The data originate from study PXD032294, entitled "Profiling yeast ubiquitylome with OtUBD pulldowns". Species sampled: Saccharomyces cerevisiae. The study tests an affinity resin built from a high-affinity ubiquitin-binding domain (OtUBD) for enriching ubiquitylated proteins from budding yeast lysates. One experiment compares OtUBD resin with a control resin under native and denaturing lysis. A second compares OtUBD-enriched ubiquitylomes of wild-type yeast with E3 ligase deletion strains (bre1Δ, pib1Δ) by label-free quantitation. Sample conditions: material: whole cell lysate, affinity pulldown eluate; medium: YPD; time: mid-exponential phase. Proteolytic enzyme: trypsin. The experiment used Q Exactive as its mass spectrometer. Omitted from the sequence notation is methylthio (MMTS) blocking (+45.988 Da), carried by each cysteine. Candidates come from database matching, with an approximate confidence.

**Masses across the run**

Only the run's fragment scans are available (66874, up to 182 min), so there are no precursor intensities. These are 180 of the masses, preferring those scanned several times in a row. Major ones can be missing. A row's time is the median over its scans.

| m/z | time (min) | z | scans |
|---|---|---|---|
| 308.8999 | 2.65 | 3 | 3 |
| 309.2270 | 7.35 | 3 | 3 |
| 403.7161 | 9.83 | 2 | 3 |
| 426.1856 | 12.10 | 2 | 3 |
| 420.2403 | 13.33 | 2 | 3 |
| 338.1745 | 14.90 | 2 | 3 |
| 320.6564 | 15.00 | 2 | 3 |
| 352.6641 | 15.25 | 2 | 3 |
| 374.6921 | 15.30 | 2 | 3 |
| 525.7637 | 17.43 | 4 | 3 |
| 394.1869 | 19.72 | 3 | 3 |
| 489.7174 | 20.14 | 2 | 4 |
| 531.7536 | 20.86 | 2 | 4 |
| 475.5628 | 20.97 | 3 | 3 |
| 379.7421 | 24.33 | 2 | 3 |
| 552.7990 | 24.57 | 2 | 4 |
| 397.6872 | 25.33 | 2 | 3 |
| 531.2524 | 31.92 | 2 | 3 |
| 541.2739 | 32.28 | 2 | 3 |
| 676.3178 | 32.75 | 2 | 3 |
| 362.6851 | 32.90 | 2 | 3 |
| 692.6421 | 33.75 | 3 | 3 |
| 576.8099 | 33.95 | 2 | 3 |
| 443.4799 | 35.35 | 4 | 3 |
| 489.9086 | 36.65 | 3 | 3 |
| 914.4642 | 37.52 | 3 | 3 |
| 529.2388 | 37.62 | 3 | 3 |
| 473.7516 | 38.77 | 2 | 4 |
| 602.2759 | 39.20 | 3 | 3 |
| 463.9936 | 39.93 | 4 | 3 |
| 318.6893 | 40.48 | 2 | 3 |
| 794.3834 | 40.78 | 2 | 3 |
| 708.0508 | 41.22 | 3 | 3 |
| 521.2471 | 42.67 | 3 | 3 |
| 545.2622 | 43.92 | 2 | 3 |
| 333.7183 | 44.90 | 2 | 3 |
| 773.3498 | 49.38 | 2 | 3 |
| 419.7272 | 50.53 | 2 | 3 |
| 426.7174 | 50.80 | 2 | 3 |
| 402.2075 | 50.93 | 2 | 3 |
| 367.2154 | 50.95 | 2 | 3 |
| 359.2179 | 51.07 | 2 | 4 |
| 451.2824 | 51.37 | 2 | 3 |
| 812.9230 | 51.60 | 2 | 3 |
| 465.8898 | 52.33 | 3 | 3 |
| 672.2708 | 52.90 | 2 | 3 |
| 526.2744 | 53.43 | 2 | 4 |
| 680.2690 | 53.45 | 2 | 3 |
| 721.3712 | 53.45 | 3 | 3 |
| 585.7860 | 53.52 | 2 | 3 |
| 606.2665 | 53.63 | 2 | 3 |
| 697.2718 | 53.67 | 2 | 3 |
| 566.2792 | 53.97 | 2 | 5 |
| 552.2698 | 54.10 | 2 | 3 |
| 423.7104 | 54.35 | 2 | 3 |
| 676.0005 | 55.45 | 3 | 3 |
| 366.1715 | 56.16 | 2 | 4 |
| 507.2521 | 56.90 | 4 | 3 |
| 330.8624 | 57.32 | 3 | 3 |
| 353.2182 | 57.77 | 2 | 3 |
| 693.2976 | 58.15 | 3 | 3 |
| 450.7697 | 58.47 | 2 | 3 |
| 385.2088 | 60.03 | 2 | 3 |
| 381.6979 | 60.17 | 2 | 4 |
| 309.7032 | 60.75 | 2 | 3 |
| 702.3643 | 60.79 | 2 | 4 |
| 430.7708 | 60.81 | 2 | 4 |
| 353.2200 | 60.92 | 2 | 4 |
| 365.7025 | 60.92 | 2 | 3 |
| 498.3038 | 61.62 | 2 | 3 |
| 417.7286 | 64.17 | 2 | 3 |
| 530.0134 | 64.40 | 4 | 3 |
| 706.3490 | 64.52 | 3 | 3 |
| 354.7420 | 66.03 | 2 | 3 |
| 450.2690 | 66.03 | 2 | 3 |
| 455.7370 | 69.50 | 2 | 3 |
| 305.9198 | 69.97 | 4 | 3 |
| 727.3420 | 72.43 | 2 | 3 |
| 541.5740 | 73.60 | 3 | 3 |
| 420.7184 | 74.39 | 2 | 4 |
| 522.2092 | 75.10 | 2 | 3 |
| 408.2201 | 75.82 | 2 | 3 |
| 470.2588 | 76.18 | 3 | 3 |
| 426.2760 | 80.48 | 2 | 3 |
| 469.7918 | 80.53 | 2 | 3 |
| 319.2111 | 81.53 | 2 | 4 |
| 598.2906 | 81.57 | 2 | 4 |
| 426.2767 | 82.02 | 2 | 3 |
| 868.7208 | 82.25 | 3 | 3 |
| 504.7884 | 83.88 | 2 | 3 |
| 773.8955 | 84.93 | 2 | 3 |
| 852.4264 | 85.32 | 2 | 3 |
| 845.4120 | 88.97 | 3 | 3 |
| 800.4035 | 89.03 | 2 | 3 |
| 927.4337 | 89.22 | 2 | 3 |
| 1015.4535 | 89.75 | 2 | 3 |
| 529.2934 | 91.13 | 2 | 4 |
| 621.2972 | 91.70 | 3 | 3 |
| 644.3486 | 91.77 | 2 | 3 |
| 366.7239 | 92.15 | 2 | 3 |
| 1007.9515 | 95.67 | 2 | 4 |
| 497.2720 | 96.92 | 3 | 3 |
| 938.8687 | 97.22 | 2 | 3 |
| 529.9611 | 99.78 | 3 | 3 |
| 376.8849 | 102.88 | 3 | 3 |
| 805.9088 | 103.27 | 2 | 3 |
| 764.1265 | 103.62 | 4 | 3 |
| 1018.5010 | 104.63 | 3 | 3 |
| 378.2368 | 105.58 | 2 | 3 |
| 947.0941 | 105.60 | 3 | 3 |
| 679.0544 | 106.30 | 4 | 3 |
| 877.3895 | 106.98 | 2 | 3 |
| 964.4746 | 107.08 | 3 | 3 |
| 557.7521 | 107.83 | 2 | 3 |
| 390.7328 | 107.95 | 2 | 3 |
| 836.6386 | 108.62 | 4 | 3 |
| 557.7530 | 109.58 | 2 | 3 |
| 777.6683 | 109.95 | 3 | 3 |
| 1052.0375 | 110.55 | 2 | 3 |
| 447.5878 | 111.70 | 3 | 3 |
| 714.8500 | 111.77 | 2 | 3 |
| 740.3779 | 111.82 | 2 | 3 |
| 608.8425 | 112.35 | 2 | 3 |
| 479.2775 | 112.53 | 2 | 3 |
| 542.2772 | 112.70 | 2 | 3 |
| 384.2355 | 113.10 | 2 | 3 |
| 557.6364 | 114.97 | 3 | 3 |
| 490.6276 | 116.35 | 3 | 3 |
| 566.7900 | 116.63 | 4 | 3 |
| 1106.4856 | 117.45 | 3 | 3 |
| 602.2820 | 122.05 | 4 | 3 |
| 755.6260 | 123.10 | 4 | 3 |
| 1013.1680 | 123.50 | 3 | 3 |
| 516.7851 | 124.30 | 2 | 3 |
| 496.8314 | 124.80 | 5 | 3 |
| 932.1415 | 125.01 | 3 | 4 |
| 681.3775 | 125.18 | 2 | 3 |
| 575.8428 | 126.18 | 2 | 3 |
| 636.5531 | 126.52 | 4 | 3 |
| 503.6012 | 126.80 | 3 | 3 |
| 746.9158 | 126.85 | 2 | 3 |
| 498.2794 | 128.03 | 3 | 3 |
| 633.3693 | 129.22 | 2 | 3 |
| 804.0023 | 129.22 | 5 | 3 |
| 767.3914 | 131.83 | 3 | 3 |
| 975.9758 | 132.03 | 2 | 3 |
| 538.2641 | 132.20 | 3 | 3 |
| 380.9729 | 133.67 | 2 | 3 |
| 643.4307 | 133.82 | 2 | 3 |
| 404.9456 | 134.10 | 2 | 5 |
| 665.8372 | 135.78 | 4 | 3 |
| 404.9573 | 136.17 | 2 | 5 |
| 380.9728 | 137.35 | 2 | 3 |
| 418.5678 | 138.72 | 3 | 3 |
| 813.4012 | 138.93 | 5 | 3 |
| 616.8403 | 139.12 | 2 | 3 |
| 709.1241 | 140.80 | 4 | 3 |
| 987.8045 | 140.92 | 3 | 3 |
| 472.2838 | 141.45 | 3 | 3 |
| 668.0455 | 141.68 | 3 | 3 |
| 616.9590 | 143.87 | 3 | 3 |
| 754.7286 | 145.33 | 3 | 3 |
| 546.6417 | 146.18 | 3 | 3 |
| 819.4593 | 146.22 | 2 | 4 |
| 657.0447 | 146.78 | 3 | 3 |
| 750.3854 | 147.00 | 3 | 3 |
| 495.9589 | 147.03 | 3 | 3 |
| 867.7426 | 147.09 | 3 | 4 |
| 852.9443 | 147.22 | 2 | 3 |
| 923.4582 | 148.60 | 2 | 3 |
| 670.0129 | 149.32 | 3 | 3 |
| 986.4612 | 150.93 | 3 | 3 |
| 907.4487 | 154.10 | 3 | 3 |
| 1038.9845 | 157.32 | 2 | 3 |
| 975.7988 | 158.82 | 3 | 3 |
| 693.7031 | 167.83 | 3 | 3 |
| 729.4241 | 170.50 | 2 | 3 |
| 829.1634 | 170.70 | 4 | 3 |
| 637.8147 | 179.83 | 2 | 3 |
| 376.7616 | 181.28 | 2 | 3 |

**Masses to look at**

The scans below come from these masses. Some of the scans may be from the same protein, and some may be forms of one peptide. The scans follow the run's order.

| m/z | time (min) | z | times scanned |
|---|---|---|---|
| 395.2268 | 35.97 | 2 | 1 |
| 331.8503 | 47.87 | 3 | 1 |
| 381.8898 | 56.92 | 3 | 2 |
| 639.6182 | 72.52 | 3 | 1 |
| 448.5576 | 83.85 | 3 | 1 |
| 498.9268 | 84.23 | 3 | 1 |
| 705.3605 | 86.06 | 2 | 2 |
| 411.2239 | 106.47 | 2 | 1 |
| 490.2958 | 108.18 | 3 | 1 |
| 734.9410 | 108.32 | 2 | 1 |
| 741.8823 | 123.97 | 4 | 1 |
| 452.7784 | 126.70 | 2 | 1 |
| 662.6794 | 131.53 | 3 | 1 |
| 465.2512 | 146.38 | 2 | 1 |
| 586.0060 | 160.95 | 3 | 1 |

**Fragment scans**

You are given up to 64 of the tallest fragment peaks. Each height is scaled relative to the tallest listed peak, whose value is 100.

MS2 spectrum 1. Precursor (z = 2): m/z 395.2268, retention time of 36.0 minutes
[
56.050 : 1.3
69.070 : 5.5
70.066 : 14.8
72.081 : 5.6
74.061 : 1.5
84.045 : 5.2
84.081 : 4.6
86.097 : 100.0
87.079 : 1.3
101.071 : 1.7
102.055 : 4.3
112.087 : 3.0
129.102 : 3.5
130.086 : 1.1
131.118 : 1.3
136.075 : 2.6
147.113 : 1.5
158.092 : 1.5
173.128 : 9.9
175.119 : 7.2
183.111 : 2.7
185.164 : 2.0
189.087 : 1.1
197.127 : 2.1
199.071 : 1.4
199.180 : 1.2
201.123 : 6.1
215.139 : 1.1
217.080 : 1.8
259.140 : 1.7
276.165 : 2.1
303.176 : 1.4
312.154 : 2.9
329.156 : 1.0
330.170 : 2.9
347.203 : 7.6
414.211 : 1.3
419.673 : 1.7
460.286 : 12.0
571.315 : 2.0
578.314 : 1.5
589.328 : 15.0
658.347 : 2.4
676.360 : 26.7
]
Ions assigned: y1 +R at 175.12 | y2 +T at 276.17 | y3 +A at 347.20 | y4 +I at 460.29 | y5 +E at 589.33 | y6 +S at 676.36 | b2 +IS at 201.12 | y1-NH3 at 158.09 | y2-NH3 at 259.14 | y5-H2O at 571.32 | y6-H2O at 658.35 | b2-H2O at 183.11 | b3-H2O at 312.15 | a2 at 173.13 | int. SE-CO at 189.09 | int. SE-H2O at 199.07 | int. SE at 217.08 | immonium T at 74.06 | immonium E-H2O at 84.05 | immonium L/I at 86.10 | immonium E at 102.06 | immonium R-NH3 at 112.09
Best candidate: ISEIATR (confident, 99%)
From: Homoisocitrate dehydrogenase, mitochondrial (LYS12, P40495)

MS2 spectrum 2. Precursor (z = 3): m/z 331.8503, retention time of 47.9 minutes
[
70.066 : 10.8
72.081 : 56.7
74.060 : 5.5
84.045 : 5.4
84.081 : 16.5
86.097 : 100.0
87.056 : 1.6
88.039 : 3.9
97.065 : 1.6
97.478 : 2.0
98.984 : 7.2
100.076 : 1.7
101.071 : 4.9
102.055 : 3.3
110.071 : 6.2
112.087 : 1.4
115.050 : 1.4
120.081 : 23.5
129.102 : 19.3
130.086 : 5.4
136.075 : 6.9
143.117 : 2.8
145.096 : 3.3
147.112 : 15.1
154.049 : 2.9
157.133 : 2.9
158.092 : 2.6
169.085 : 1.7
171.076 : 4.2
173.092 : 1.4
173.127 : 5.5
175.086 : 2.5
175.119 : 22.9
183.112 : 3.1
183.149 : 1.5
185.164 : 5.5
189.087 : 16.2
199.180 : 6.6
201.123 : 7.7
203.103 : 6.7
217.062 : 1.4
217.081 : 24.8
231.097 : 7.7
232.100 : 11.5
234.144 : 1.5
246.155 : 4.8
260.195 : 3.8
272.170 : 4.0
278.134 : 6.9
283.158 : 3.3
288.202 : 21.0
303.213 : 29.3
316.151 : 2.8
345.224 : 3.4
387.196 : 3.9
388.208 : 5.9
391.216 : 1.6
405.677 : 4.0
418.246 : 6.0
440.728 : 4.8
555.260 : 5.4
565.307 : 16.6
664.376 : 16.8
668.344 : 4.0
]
Ions assigned: y1 +R at 175.12 | y2 +K at 303.21 | y4 +FD at 565.31 | y4^2 at 283.16 | y5 +V at 664.38 | y7^2 +SE at 440.73 | b2 +LS at 201.12 | y1-NH3 at 158.09 | y6-H2O^2 at 388.21 | b2-H2O at 183.11 | a2 at 173.13 | int. SE-CO at 189.09 | int. SE at 217.08 | int. SEV at 316.15 | immonium V at 72.08 | immonium E-H2O at 84.05 | immonium K-NH3 at 84.08 | immonium L/I at 86.10 | immonium D at 88.04 | immonium E at 102.06 | immonium R-NH3 at 112.09 | immonium F at 120.08
Best candidate: LSEVFDKR (confident, 99%)
From: F-box protein DAS1 (DAS1, P47005)

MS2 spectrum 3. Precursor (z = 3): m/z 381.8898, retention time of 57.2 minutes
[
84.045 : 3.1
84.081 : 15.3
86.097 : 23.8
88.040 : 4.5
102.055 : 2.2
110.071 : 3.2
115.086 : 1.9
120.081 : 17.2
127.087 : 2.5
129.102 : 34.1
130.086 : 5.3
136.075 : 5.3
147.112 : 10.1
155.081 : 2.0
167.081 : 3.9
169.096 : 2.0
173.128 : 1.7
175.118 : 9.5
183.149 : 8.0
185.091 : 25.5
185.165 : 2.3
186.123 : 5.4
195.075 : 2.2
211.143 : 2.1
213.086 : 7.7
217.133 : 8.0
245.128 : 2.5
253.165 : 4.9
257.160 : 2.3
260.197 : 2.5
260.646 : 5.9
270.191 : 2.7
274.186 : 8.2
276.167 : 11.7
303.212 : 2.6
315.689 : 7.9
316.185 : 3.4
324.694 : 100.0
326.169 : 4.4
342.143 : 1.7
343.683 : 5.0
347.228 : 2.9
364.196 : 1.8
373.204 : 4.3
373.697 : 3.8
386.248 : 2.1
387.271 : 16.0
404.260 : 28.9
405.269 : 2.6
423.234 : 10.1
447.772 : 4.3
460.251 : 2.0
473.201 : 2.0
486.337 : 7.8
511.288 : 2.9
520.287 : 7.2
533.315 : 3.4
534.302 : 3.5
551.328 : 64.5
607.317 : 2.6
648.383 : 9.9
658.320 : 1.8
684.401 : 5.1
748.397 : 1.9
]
Ions assigned: y1 +R at 175.12 | y2 +V at 274.19 | y3 +I at 387.27 | y4 +V at 486.34 | y6 +DM[Oxidation] at 748.40 | b2 +GK at 186.12 | b5 +PID at 511.29 | b6 +M[Oxidation] at 658.32 | y2-NH3 at 257.16 | y6-CH4SO at 684.40 | b2-NH3 at 169.10 | immonium K-NH3 at 84.08 | immonium L/I at 86.10 | immonium D at 88.04
Best candidate: GKPIDM[Oxidation]VIVR (probable, 90%)
From: Homoisocitrate dehydrogenase, mitochondrial (LYS12, P40495)

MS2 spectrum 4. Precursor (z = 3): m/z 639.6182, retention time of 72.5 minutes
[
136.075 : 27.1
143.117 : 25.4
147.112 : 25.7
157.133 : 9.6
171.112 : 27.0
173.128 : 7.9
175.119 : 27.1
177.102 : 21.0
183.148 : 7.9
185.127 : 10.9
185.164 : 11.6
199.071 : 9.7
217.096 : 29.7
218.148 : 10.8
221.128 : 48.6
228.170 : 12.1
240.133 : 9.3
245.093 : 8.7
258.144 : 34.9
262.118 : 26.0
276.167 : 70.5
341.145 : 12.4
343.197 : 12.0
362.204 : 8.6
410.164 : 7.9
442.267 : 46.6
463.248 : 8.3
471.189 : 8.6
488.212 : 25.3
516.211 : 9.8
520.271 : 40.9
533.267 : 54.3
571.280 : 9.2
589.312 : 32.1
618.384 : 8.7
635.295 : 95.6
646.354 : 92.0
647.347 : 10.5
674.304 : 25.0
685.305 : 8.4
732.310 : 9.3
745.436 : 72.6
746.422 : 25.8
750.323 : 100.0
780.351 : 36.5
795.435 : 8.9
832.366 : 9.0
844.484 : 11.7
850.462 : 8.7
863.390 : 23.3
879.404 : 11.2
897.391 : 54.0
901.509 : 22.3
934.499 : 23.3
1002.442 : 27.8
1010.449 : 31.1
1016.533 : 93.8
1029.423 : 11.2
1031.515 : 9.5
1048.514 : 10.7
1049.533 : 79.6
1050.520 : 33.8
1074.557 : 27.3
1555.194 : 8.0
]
Ions assigned: y1 +K at 147.11 | y3 +SQ at 362.20 | y4 +T at 463.25 | y5 +G at 520.27 | y6 +N[Deamidated] at 635.30 | y7 +D at 750.32 | y8 +F at 897.39 | b6 at 674.30 | b8 +AS at 832.37 | y2-NH3 at 258.14 | y7-H2O at 732.31 | b10-H2O at 1002.44 | a2 at 177.10
Best candidate: GFQHGFASSTFDN[Deamidated]GTSQK (confident, 99%)
From: U3 small nucleolar RNA-associated protein 8 (UTP8, P53276)

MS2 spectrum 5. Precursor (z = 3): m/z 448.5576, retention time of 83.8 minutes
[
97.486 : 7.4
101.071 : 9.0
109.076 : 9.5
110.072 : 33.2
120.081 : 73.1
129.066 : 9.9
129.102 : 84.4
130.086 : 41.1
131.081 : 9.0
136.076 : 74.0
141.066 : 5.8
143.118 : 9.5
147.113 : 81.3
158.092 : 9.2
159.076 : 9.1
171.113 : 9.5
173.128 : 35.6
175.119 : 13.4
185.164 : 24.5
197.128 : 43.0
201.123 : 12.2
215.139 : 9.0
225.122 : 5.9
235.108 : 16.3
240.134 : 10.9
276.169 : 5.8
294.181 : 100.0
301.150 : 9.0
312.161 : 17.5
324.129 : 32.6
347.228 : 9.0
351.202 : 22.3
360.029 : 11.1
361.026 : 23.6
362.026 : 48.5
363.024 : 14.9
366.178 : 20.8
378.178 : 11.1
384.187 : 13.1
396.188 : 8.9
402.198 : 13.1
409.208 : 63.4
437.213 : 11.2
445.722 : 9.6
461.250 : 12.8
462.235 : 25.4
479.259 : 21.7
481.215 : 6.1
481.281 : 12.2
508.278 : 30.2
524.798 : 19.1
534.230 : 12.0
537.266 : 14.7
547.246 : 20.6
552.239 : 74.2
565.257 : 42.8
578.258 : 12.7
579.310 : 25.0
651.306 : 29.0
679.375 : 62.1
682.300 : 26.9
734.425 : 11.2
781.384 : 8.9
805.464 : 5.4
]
Ions assigned: y1 +K at 147.11 | y2 +F at 294.18 | y3 +D at 409.21 | y4 +V at 508.28 | y5 +A at 579.31 | b3 +ADH at 324.13 | b4 +L at 437.21 | b5 +D at 552.24 | b6 +V at 651.31 | y1-H2O at 129.10 | y1-NH3 at 130.09 | y2-H2O at 276.17 | b5-H2O at 534.23 | a2 at 159.08 | int. DHL at 366.18 | immonium H at 110.07 | immonium F at 120.08
Best candidate: ADHLDVNAVDFK (confident, 99%)
From: Ubiquitin carboxyl-terminal hydrolase 12 (UBP12, P39538)

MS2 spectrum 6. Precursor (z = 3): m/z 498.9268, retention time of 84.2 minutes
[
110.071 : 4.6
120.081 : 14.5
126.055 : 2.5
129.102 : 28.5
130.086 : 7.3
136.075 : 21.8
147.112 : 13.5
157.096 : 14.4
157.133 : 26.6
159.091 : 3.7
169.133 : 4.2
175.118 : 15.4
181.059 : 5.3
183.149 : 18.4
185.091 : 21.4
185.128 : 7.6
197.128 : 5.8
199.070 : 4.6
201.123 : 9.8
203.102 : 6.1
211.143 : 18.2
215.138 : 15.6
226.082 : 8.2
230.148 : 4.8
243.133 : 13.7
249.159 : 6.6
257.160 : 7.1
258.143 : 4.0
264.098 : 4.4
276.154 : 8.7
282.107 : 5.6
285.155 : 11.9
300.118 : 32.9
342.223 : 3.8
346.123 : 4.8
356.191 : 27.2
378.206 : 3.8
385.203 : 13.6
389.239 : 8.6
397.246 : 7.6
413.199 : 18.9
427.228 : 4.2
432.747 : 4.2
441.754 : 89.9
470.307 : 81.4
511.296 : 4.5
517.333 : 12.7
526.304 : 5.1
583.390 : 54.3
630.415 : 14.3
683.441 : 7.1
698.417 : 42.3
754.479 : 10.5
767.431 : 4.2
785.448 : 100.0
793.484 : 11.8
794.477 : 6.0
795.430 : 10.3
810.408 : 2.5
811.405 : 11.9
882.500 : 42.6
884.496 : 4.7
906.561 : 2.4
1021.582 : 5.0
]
Ions assigned: y1 +K at 147.11 | y2 +E at 276.15 | y3 +I at 389.24 | y4 +K at 517.33 | y5 +I at 630.42 | y6 +Y at 793.48 | y6^2 at 397.25 | y7 +L at 906.56 | y8 +D at 1021.58 | y8^2 at 511.30 | y1-H2O at 129.10 | y1-NH3 at 130.09 | y2-H2O at 258.14 | b2-H2O at 226.08 | immonium Y at 136.08
Best candidate: ENTEDLYIKIEK (probable, 90%)
From: Homoisocitrate dehydrogenase, mitochondrial (LYS12, P40495)
Likely also present: IPSDLPVVR, 2+, precursor 498.30. Ions: y1 at 175.12 | b2 at 211.14 | b4 at 413.20 | y4 at 470.31 | y5 at 583.39 | y6 at 698.42 | y7 at 785.45 | y8 at 882.50

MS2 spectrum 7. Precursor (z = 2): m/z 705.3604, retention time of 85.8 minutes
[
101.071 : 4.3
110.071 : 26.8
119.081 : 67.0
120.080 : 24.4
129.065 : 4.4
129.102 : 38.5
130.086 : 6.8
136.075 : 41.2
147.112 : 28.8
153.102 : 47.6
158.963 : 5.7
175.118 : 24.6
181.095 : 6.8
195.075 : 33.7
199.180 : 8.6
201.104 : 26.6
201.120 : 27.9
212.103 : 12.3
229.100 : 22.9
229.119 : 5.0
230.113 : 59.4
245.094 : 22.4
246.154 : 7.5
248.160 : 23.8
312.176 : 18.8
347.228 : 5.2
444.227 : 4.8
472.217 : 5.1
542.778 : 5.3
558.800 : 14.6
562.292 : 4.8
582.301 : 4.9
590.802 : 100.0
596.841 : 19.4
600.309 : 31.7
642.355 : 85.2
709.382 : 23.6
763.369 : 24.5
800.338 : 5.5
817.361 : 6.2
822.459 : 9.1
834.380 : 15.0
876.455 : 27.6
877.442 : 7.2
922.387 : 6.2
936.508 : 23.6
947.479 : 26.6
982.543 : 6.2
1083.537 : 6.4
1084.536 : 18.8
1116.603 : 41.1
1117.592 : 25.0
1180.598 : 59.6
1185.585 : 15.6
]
Ions assigned: y1 +K at 147.11 | y2 +T at 248.16 | y3 +V at 347.23 | y6 +TNF at 709.38 | y7 +L at 822.46 | y8 +N at 936.51 | y9 +M[Oxidation] at 1083.54 | y10 +P at 1180.60 | y10^2 at 590.80 | b2 +TQ at 230.11 | y1-H2O at 129.10 | y1-NH3 at 130.09 | y10-CH4SO at 1116.60 | y10-CH4SO^2 at 558.80 | b2-H2O at 212.10 | int. PM[Oxidation]NL at 472.22 | immonium Q at 101.07 | immonium F at 120.08
Best candidate: TQPM[Oxidation]NLTNFVTK (confident, 99%)
From: F-box protein DAS1 (DAS1, P47005)

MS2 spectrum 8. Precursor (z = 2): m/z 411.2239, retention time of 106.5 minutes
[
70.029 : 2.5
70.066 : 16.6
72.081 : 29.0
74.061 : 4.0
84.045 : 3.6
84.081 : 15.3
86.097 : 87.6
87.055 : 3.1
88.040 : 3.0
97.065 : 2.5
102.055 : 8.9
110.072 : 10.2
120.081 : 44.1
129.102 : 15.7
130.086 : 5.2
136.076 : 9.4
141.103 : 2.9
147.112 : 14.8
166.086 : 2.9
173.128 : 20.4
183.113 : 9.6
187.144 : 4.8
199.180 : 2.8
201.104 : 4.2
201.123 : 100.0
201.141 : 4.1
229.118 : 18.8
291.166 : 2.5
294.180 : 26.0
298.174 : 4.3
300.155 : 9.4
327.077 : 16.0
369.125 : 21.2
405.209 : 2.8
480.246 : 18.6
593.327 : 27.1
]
Ions assigned: y1 +K at 147.11 | y2 +F at 294.18 | y4 +GE at 480.25 | y5 +L at 593.33 | b2 +DL at 229.12 | y1-H2O at 129.10 | y1-NH3 at 130.09 | y3-H2O at 405.21 | a1 at 88.04 | a2 at 201.12 | int. LGE at 300.16 | immonium E-H2O at 84.05 | immonium K-NH3 at 84.08 | immonium L/I at 86.10 | immonium E at 102.06 | immonium F at 120.08
Best candidate: DLLGEFK (probable, 90%)
From: Rho-GTPase-activating protein RGD3 (RGD3, P38870)

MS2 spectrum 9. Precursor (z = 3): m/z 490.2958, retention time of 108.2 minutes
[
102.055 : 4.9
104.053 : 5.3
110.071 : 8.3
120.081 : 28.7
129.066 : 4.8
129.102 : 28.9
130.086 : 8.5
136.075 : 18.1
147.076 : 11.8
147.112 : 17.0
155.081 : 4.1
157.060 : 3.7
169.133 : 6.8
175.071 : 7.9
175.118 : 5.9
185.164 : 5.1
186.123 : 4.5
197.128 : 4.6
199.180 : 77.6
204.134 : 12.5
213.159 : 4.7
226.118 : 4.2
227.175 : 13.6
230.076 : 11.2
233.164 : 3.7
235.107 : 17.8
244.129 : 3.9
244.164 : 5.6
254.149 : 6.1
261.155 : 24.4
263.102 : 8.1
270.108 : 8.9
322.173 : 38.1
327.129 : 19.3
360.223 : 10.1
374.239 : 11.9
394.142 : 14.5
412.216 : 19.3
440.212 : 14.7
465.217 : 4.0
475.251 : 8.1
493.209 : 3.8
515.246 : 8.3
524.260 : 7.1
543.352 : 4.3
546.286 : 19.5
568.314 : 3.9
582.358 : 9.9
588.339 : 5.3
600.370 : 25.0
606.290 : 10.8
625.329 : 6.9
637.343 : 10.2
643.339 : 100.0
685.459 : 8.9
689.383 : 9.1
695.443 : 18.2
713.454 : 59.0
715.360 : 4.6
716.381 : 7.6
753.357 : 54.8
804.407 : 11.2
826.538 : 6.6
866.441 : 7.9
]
Ions assigned: y1 +K at 147.11 | y2 +G at 204.13 | y4 +GI at 374.24 | y6 +GD at 546.29 | y7 +P at 643.34 | y7^2 at 322.17 | b5 at 543.35 | b6 +G at 600.37 | b7 +L at 713.45 | b8 +I at 826.54 | y1-H2O at 129.10 | y1-NH3 at 130.09 | y2-H2O at 186.12 | y7-H2O at 625.33 | b6-H2O at 582.36 | b7-H2O at 695.44 | b12-NH3^2 at 568.31 | a7 at 685.46 | int. GDG at 230.08 | int. PGD at 270.11 | int. PGDG at 327.13 | int. PGDGI at 440.21
Best candidate: KSLTIGLIPGDGIGK (confident, 98%)
From: Homoisocitrate dehydrogenase, mitochondrial (LYS12, P40495)

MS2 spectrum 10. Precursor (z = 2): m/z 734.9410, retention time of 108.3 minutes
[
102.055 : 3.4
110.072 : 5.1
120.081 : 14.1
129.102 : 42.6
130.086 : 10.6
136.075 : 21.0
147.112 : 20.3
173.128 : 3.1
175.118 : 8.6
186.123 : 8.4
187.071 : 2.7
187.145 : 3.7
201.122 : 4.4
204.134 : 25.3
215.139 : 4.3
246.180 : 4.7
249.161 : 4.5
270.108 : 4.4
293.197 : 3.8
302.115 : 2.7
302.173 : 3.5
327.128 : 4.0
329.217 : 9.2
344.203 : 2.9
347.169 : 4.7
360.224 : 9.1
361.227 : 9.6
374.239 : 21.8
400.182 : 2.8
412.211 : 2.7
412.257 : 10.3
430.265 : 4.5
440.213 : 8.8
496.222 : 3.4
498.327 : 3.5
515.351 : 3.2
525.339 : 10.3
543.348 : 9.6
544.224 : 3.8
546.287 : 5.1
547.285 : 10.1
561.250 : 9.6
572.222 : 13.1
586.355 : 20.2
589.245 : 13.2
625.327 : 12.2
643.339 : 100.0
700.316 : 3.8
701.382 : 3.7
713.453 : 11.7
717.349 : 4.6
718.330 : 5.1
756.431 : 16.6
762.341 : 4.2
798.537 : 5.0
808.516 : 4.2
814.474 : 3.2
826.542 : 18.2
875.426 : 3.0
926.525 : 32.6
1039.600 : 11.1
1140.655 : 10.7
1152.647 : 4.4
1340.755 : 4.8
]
Same neutral mass as scan 9, in a different charge state and at about the same time. Shared peaks include scan 9's b5, b7, b8, y1, y2, y4, y6 and y7.
Ions assigned: y1 +K at 147.11 | y2 +G at 204.13 | y4 +GI at 374.24 | y6 +GD at 546.29 | y7 +P at 643.34 | y8 +I at 756.43 | y10 +GL at 926.53 | y11 +I at 1039.60 | y12 +T at 1140.66 | b3 +KSL at 329.22 | b4 +T at 430.27 | b5 +I at 543.35 | b7 +GL at 713.45 | b8 +I at 826.54 | b12 at 1152.65 | y1-H2O at 129.10 | y1-NH3 at 130.09 | y2-H2O at 186.12 | y7-H2O at 625.33 | b4-H2O at 412.26 | b5-H2O at 525.34 | b8-H2O at 808.52 | a5 at 515.35 | a8 at 798.54 | int. SL-CO at 173.13 | int. LT-CO at 187.15 | int. SL at 201.12 | int. LT at 215.14 | int. PGD at 270.11 | int. PGDG at 327.13 | int. PGDGI at 440.21
Best candidate: KSLTIGLIPGDGIGK (confident, 99%)
From: Homoisocitrate dehydrogenase, mitochondrial (LYS12, P40495)

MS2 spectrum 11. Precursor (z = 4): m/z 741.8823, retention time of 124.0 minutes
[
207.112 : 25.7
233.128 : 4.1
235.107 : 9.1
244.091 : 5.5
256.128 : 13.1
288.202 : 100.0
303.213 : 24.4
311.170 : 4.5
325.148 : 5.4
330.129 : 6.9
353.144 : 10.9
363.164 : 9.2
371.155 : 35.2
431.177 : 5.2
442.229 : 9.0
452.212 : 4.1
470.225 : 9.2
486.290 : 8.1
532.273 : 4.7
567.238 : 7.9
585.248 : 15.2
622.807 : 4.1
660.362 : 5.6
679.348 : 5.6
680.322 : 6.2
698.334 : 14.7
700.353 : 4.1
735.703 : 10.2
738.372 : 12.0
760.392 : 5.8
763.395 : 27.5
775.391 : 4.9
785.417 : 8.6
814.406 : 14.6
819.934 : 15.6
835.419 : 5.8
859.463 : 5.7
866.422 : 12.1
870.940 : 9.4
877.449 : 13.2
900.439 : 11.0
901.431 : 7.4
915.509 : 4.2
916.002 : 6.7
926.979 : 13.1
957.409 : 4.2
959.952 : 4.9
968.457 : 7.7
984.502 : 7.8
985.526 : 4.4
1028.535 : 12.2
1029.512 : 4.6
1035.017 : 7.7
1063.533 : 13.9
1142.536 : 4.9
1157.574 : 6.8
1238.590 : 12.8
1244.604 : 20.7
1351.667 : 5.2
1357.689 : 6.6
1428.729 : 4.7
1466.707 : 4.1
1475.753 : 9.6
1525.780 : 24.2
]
Ions assigned: y2 +KR at 303.21 | y6 at 760.39 | y12 at 1475.75 | y12^2 at 738.37 | y15^2 +ILK at 915.51 | b2 +SF at 235.11 | b3 +Q at 363.16 | b20^3 at 735.70 | a2 at 207.11
Best candidate: SFQVGNNDSSVILKPLFDDKDINDKR (possible, 60%)
From: U3 small nucleolar RNA-associated protein 8 (UTP8, P53276), if the peptide is right

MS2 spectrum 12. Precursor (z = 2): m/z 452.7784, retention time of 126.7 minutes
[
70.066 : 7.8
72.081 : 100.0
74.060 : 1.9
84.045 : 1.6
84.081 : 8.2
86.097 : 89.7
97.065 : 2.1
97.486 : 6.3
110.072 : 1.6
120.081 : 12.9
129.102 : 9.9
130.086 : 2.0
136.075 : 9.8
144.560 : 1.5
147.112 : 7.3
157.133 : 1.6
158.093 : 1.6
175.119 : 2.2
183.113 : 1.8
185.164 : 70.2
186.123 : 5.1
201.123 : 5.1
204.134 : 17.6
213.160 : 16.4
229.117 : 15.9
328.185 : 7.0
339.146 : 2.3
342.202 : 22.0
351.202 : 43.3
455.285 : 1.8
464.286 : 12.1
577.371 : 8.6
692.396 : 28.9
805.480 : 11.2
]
Ions assigned: y1 +K at 147.11 | y2 +G at 204.13 | y3 +F at 351.20 | y4 +I at 464.29 | y5 +L at 577.37 | y6 +D at 692.40 | y7 +L at 805.48 | b2 +VL at 213.16 | b3 +D at 328.19 | y1-H2O at 129.10 | y1-NH3 at 130.09 | y2-H2O at 186.12 | a2 at 185.16 | int. LD-CO at 201.12 | int. LD at 229.12 | int. LDL at 342.20 | int. LDLI at 455.29 | immonium V at 72.08 | immonium K-NH3 at 84.08 | immonium L/I at 86.10 | immonium F at 120.08
Best candidate: VLDLIFGK (confident, 99%)
From: U3 small nucleolar RNA-associated protein 8 (UTP8, P53276)

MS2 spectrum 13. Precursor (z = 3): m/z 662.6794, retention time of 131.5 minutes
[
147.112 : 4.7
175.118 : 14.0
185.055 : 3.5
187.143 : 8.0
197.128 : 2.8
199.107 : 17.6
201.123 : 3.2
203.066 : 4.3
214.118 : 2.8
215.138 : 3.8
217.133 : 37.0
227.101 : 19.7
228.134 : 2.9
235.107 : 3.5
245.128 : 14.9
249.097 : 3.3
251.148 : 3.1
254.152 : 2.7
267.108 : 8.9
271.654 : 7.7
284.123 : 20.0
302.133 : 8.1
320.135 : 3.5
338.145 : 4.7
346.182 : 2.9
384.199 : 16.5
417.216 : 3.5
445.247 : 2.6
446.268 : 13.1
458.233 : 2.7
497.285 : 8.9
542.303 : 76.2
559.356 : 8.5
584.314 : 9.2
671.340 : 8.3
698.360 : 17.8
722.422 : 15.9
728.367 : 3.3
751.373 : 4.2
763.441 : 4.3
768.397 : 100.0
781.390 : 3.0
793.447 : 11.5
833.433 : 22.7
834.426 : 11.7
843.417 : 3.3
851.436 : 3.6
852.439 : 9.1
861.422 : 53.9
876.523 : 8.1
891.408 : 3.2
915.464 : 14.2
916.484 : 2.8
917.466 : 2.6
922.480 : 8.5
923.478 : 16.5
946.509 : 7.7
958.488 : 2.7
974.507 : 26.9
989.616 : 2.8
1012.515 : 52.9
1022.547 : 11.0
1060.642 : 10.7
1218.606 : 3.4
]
Ions assigned: y1 +R at 175.12 | y3 +GN at 346.18 | y4 +V at 445.25 | y5 +P at 542.30 | y5^2 at 271.65 | y6 +E at 671.34 | y7 +P at 768.40 | y8 +F at 915.46 | y8^2 at 458.23 | y9 +P at 1012.52 | b3 +FVH at 384.20 | b4 +L at 497.29 | b5 +S at 584.31 | b7 +GG at 698.36 | b8 +Y at 861.42 | b9 +I at 974.51 | y7-NH3 at 751.37 | b8-H2O at 843.42 | a9 at 946.51 | int. PV at 197.13 | int. PE-CO at 199.11 | int. LS at 201.12 | int. PF-CO at 217.13 | int. PE at 227.10 | int. PF at 245.13 | int. HL at 251.15
Best candidate: FVHLSGGYIPFPEPVGNR (confident, 99%)
From: Ubiquitin carboxyl-terminal hydrolase 12 (UBP12, P39538)

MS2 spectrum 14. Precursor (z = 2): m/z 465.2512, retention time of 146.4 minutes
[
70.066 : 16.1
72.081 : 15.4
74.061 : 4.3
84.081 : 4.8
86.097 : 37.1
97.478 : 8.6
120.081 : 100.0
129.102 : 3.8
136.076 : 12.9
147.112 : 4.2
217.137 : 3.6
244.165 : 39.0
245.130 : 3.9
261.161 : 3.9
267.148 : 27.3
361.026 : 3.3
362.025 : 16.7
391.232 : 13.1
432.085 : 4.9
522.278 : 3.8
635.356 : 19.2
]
Ions assigned: y1 +K at 147.11 | y2 +P at 244.17 | y3 +F at 391.23 | y5 +LM at 635.36 | y1-H2O at 129.10 | a2 at 267.15 | int. LM-CO at 217.14 | int. LM at 245.13 | int. FL at 261.16 | immonium P at 70.07 | immonium K-NH3 at 84.08 | immonium L/I at 86.10 | immonium F at 120.08
Best candidate: FFLMFPK (confident, 99%)
From: ERAD-associated E3 ubiquitin-protein ligase ASI1 (ASI1, P54074)

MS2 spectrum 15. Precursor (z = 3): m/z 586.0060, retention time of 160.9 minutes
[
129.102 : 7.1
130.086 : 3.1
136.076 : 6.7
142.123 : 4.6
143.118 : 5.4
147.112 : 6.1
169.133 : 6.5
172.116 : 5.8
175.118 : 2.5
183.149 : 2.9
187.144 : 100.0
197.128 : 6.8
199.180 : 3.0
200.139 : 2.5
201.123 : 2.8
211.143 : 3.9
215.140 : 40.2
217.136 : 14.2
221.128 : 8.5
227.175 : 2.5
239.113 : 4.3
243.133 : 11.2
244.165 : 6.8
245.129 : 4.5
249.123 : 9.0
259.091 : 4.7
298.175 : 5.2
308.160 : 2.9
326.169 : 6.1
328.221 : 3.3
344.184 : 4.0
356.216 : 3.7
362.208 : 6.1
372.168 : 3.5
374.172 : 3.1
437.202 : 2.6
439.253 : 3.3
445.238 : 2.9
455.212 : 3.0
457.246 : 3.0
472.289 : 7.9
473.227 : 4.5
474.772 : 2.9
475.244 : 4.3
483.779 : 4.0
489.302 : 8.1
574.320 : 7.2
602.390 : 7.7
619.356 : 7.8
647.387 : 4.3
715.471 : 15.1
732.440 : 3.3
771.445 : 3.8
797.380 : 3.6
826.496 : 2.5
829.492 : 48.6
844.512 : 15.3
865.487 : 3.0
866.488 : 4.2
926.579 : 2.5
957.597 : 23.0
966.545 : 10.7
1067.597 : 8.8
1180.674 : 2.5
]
Ions assigned: y1 +R at 175.12 | y4 +PLS at 472.29 | y5 +F at 619.36 | y6 +L at 732.44 | y7 +P at 829.49 | y8 +H at 966.55 | y8^2 at 483.78 | y9 +T at 1067.60 | y10 +L at 1180.67 | y11^2 +L at 647.39 | y13^2 +TF at 771.45 | b2 +TL at 215.14 | y8-H2O^2 at 474.77 | b2-H2O at 197.13 | b3-H2O at 298.18 | a2 at 187.14 | int. PL-CO at 183.15 | int. LL-CO at 199.18 | int. LS at 201.12 | int. PL at 211.14 | int. TF-CO at 221.13 | int. LL at 227.18 | int. TH at 239.11 | int. FP at 245.13 | int. TF at 249.12 | int. LLT at 328.22 | int. LTF at 362.21
Best candidate: TLTFLLTHPLFPLSR (probable, 90%)
From: U3 small nucleolar RNA-associated protein 8 (UTP8, P53276)

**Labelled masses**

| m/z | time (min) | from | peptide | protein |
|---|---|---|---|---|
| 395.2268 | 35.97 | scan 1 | ISEIATR | LYS12 |
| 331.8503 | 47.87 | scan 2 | LSEVFDKR | DAS1 |
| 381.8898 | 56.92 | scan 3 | GKPIDM[Oxidation]VIVR | LYS12 |
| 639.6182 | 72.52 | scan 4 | GFQHGFASSTFDN[Deamidated]GTSQK | UTP8 |
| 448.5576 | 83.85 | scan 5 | ADHLDVNAVDFK | UBP12 |
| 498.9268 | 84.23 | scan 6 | ENTEDLYIKIEK | LYS12 |
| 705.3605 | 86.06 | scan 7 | TQPM[Oxidation]NLTNFVTK | DAS1 |
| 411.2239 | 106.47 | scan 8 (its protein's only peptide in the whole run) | DLLGEFK | RGD3 (rests on one peptide) |
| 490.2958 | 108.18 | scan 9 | KSLTIGLIPGDGIGK | LYS12 |
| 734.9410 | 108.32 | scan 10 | KSLTIGLIPGDGIGK | LYS12 |
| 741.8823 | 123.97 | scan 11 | SFQVGNNDSSVILKPLFDDKDINDKR (uncertain) | UTP8, if the peptide is right |
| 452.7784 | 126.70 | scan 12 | VLDLIFGK | UTP8 |
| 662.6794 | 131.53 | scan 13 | FVHLSGGYIPFPEPVGNR | UBP12 |
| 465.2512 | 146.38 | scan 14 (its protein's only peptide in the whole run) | FFLMFPK | ASI1 (rests on one peptide) |
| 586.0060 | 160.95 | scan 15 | TLTFLLTHPLFPLSR | UTP8 |

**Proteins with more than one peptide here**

- Scans 1, 3, 6, 9 and 10: 4 peptides of Homoisocitrate dehydrogenase, mitochondrial (LYS12, P40495). These scans cover residues 22-36, 134-155 and 173-179 of its 371 residues.
- Scans 2 and 7: 2 peptides of F-box protein DAS1 (DAS1, P47005). These scans cover residues 293-300 and 476-487 of its 663 residues.
- Scans 4, 12 and 15: 3 peptides of U3 small nucleolar RNA-associated protein 8 (UTP8, P53276). These scans cover residues 506-513, 522-536 and 683-700 of its 713 residues. Scan 11 may belong here too.
- Scans 5 and 13: 2 peptides of Ubiquitin carboxyl-terminal hydrolase 12 (UBP12, P39538). These scans cover residues 264-275 and 701-718 of its 1254 residues.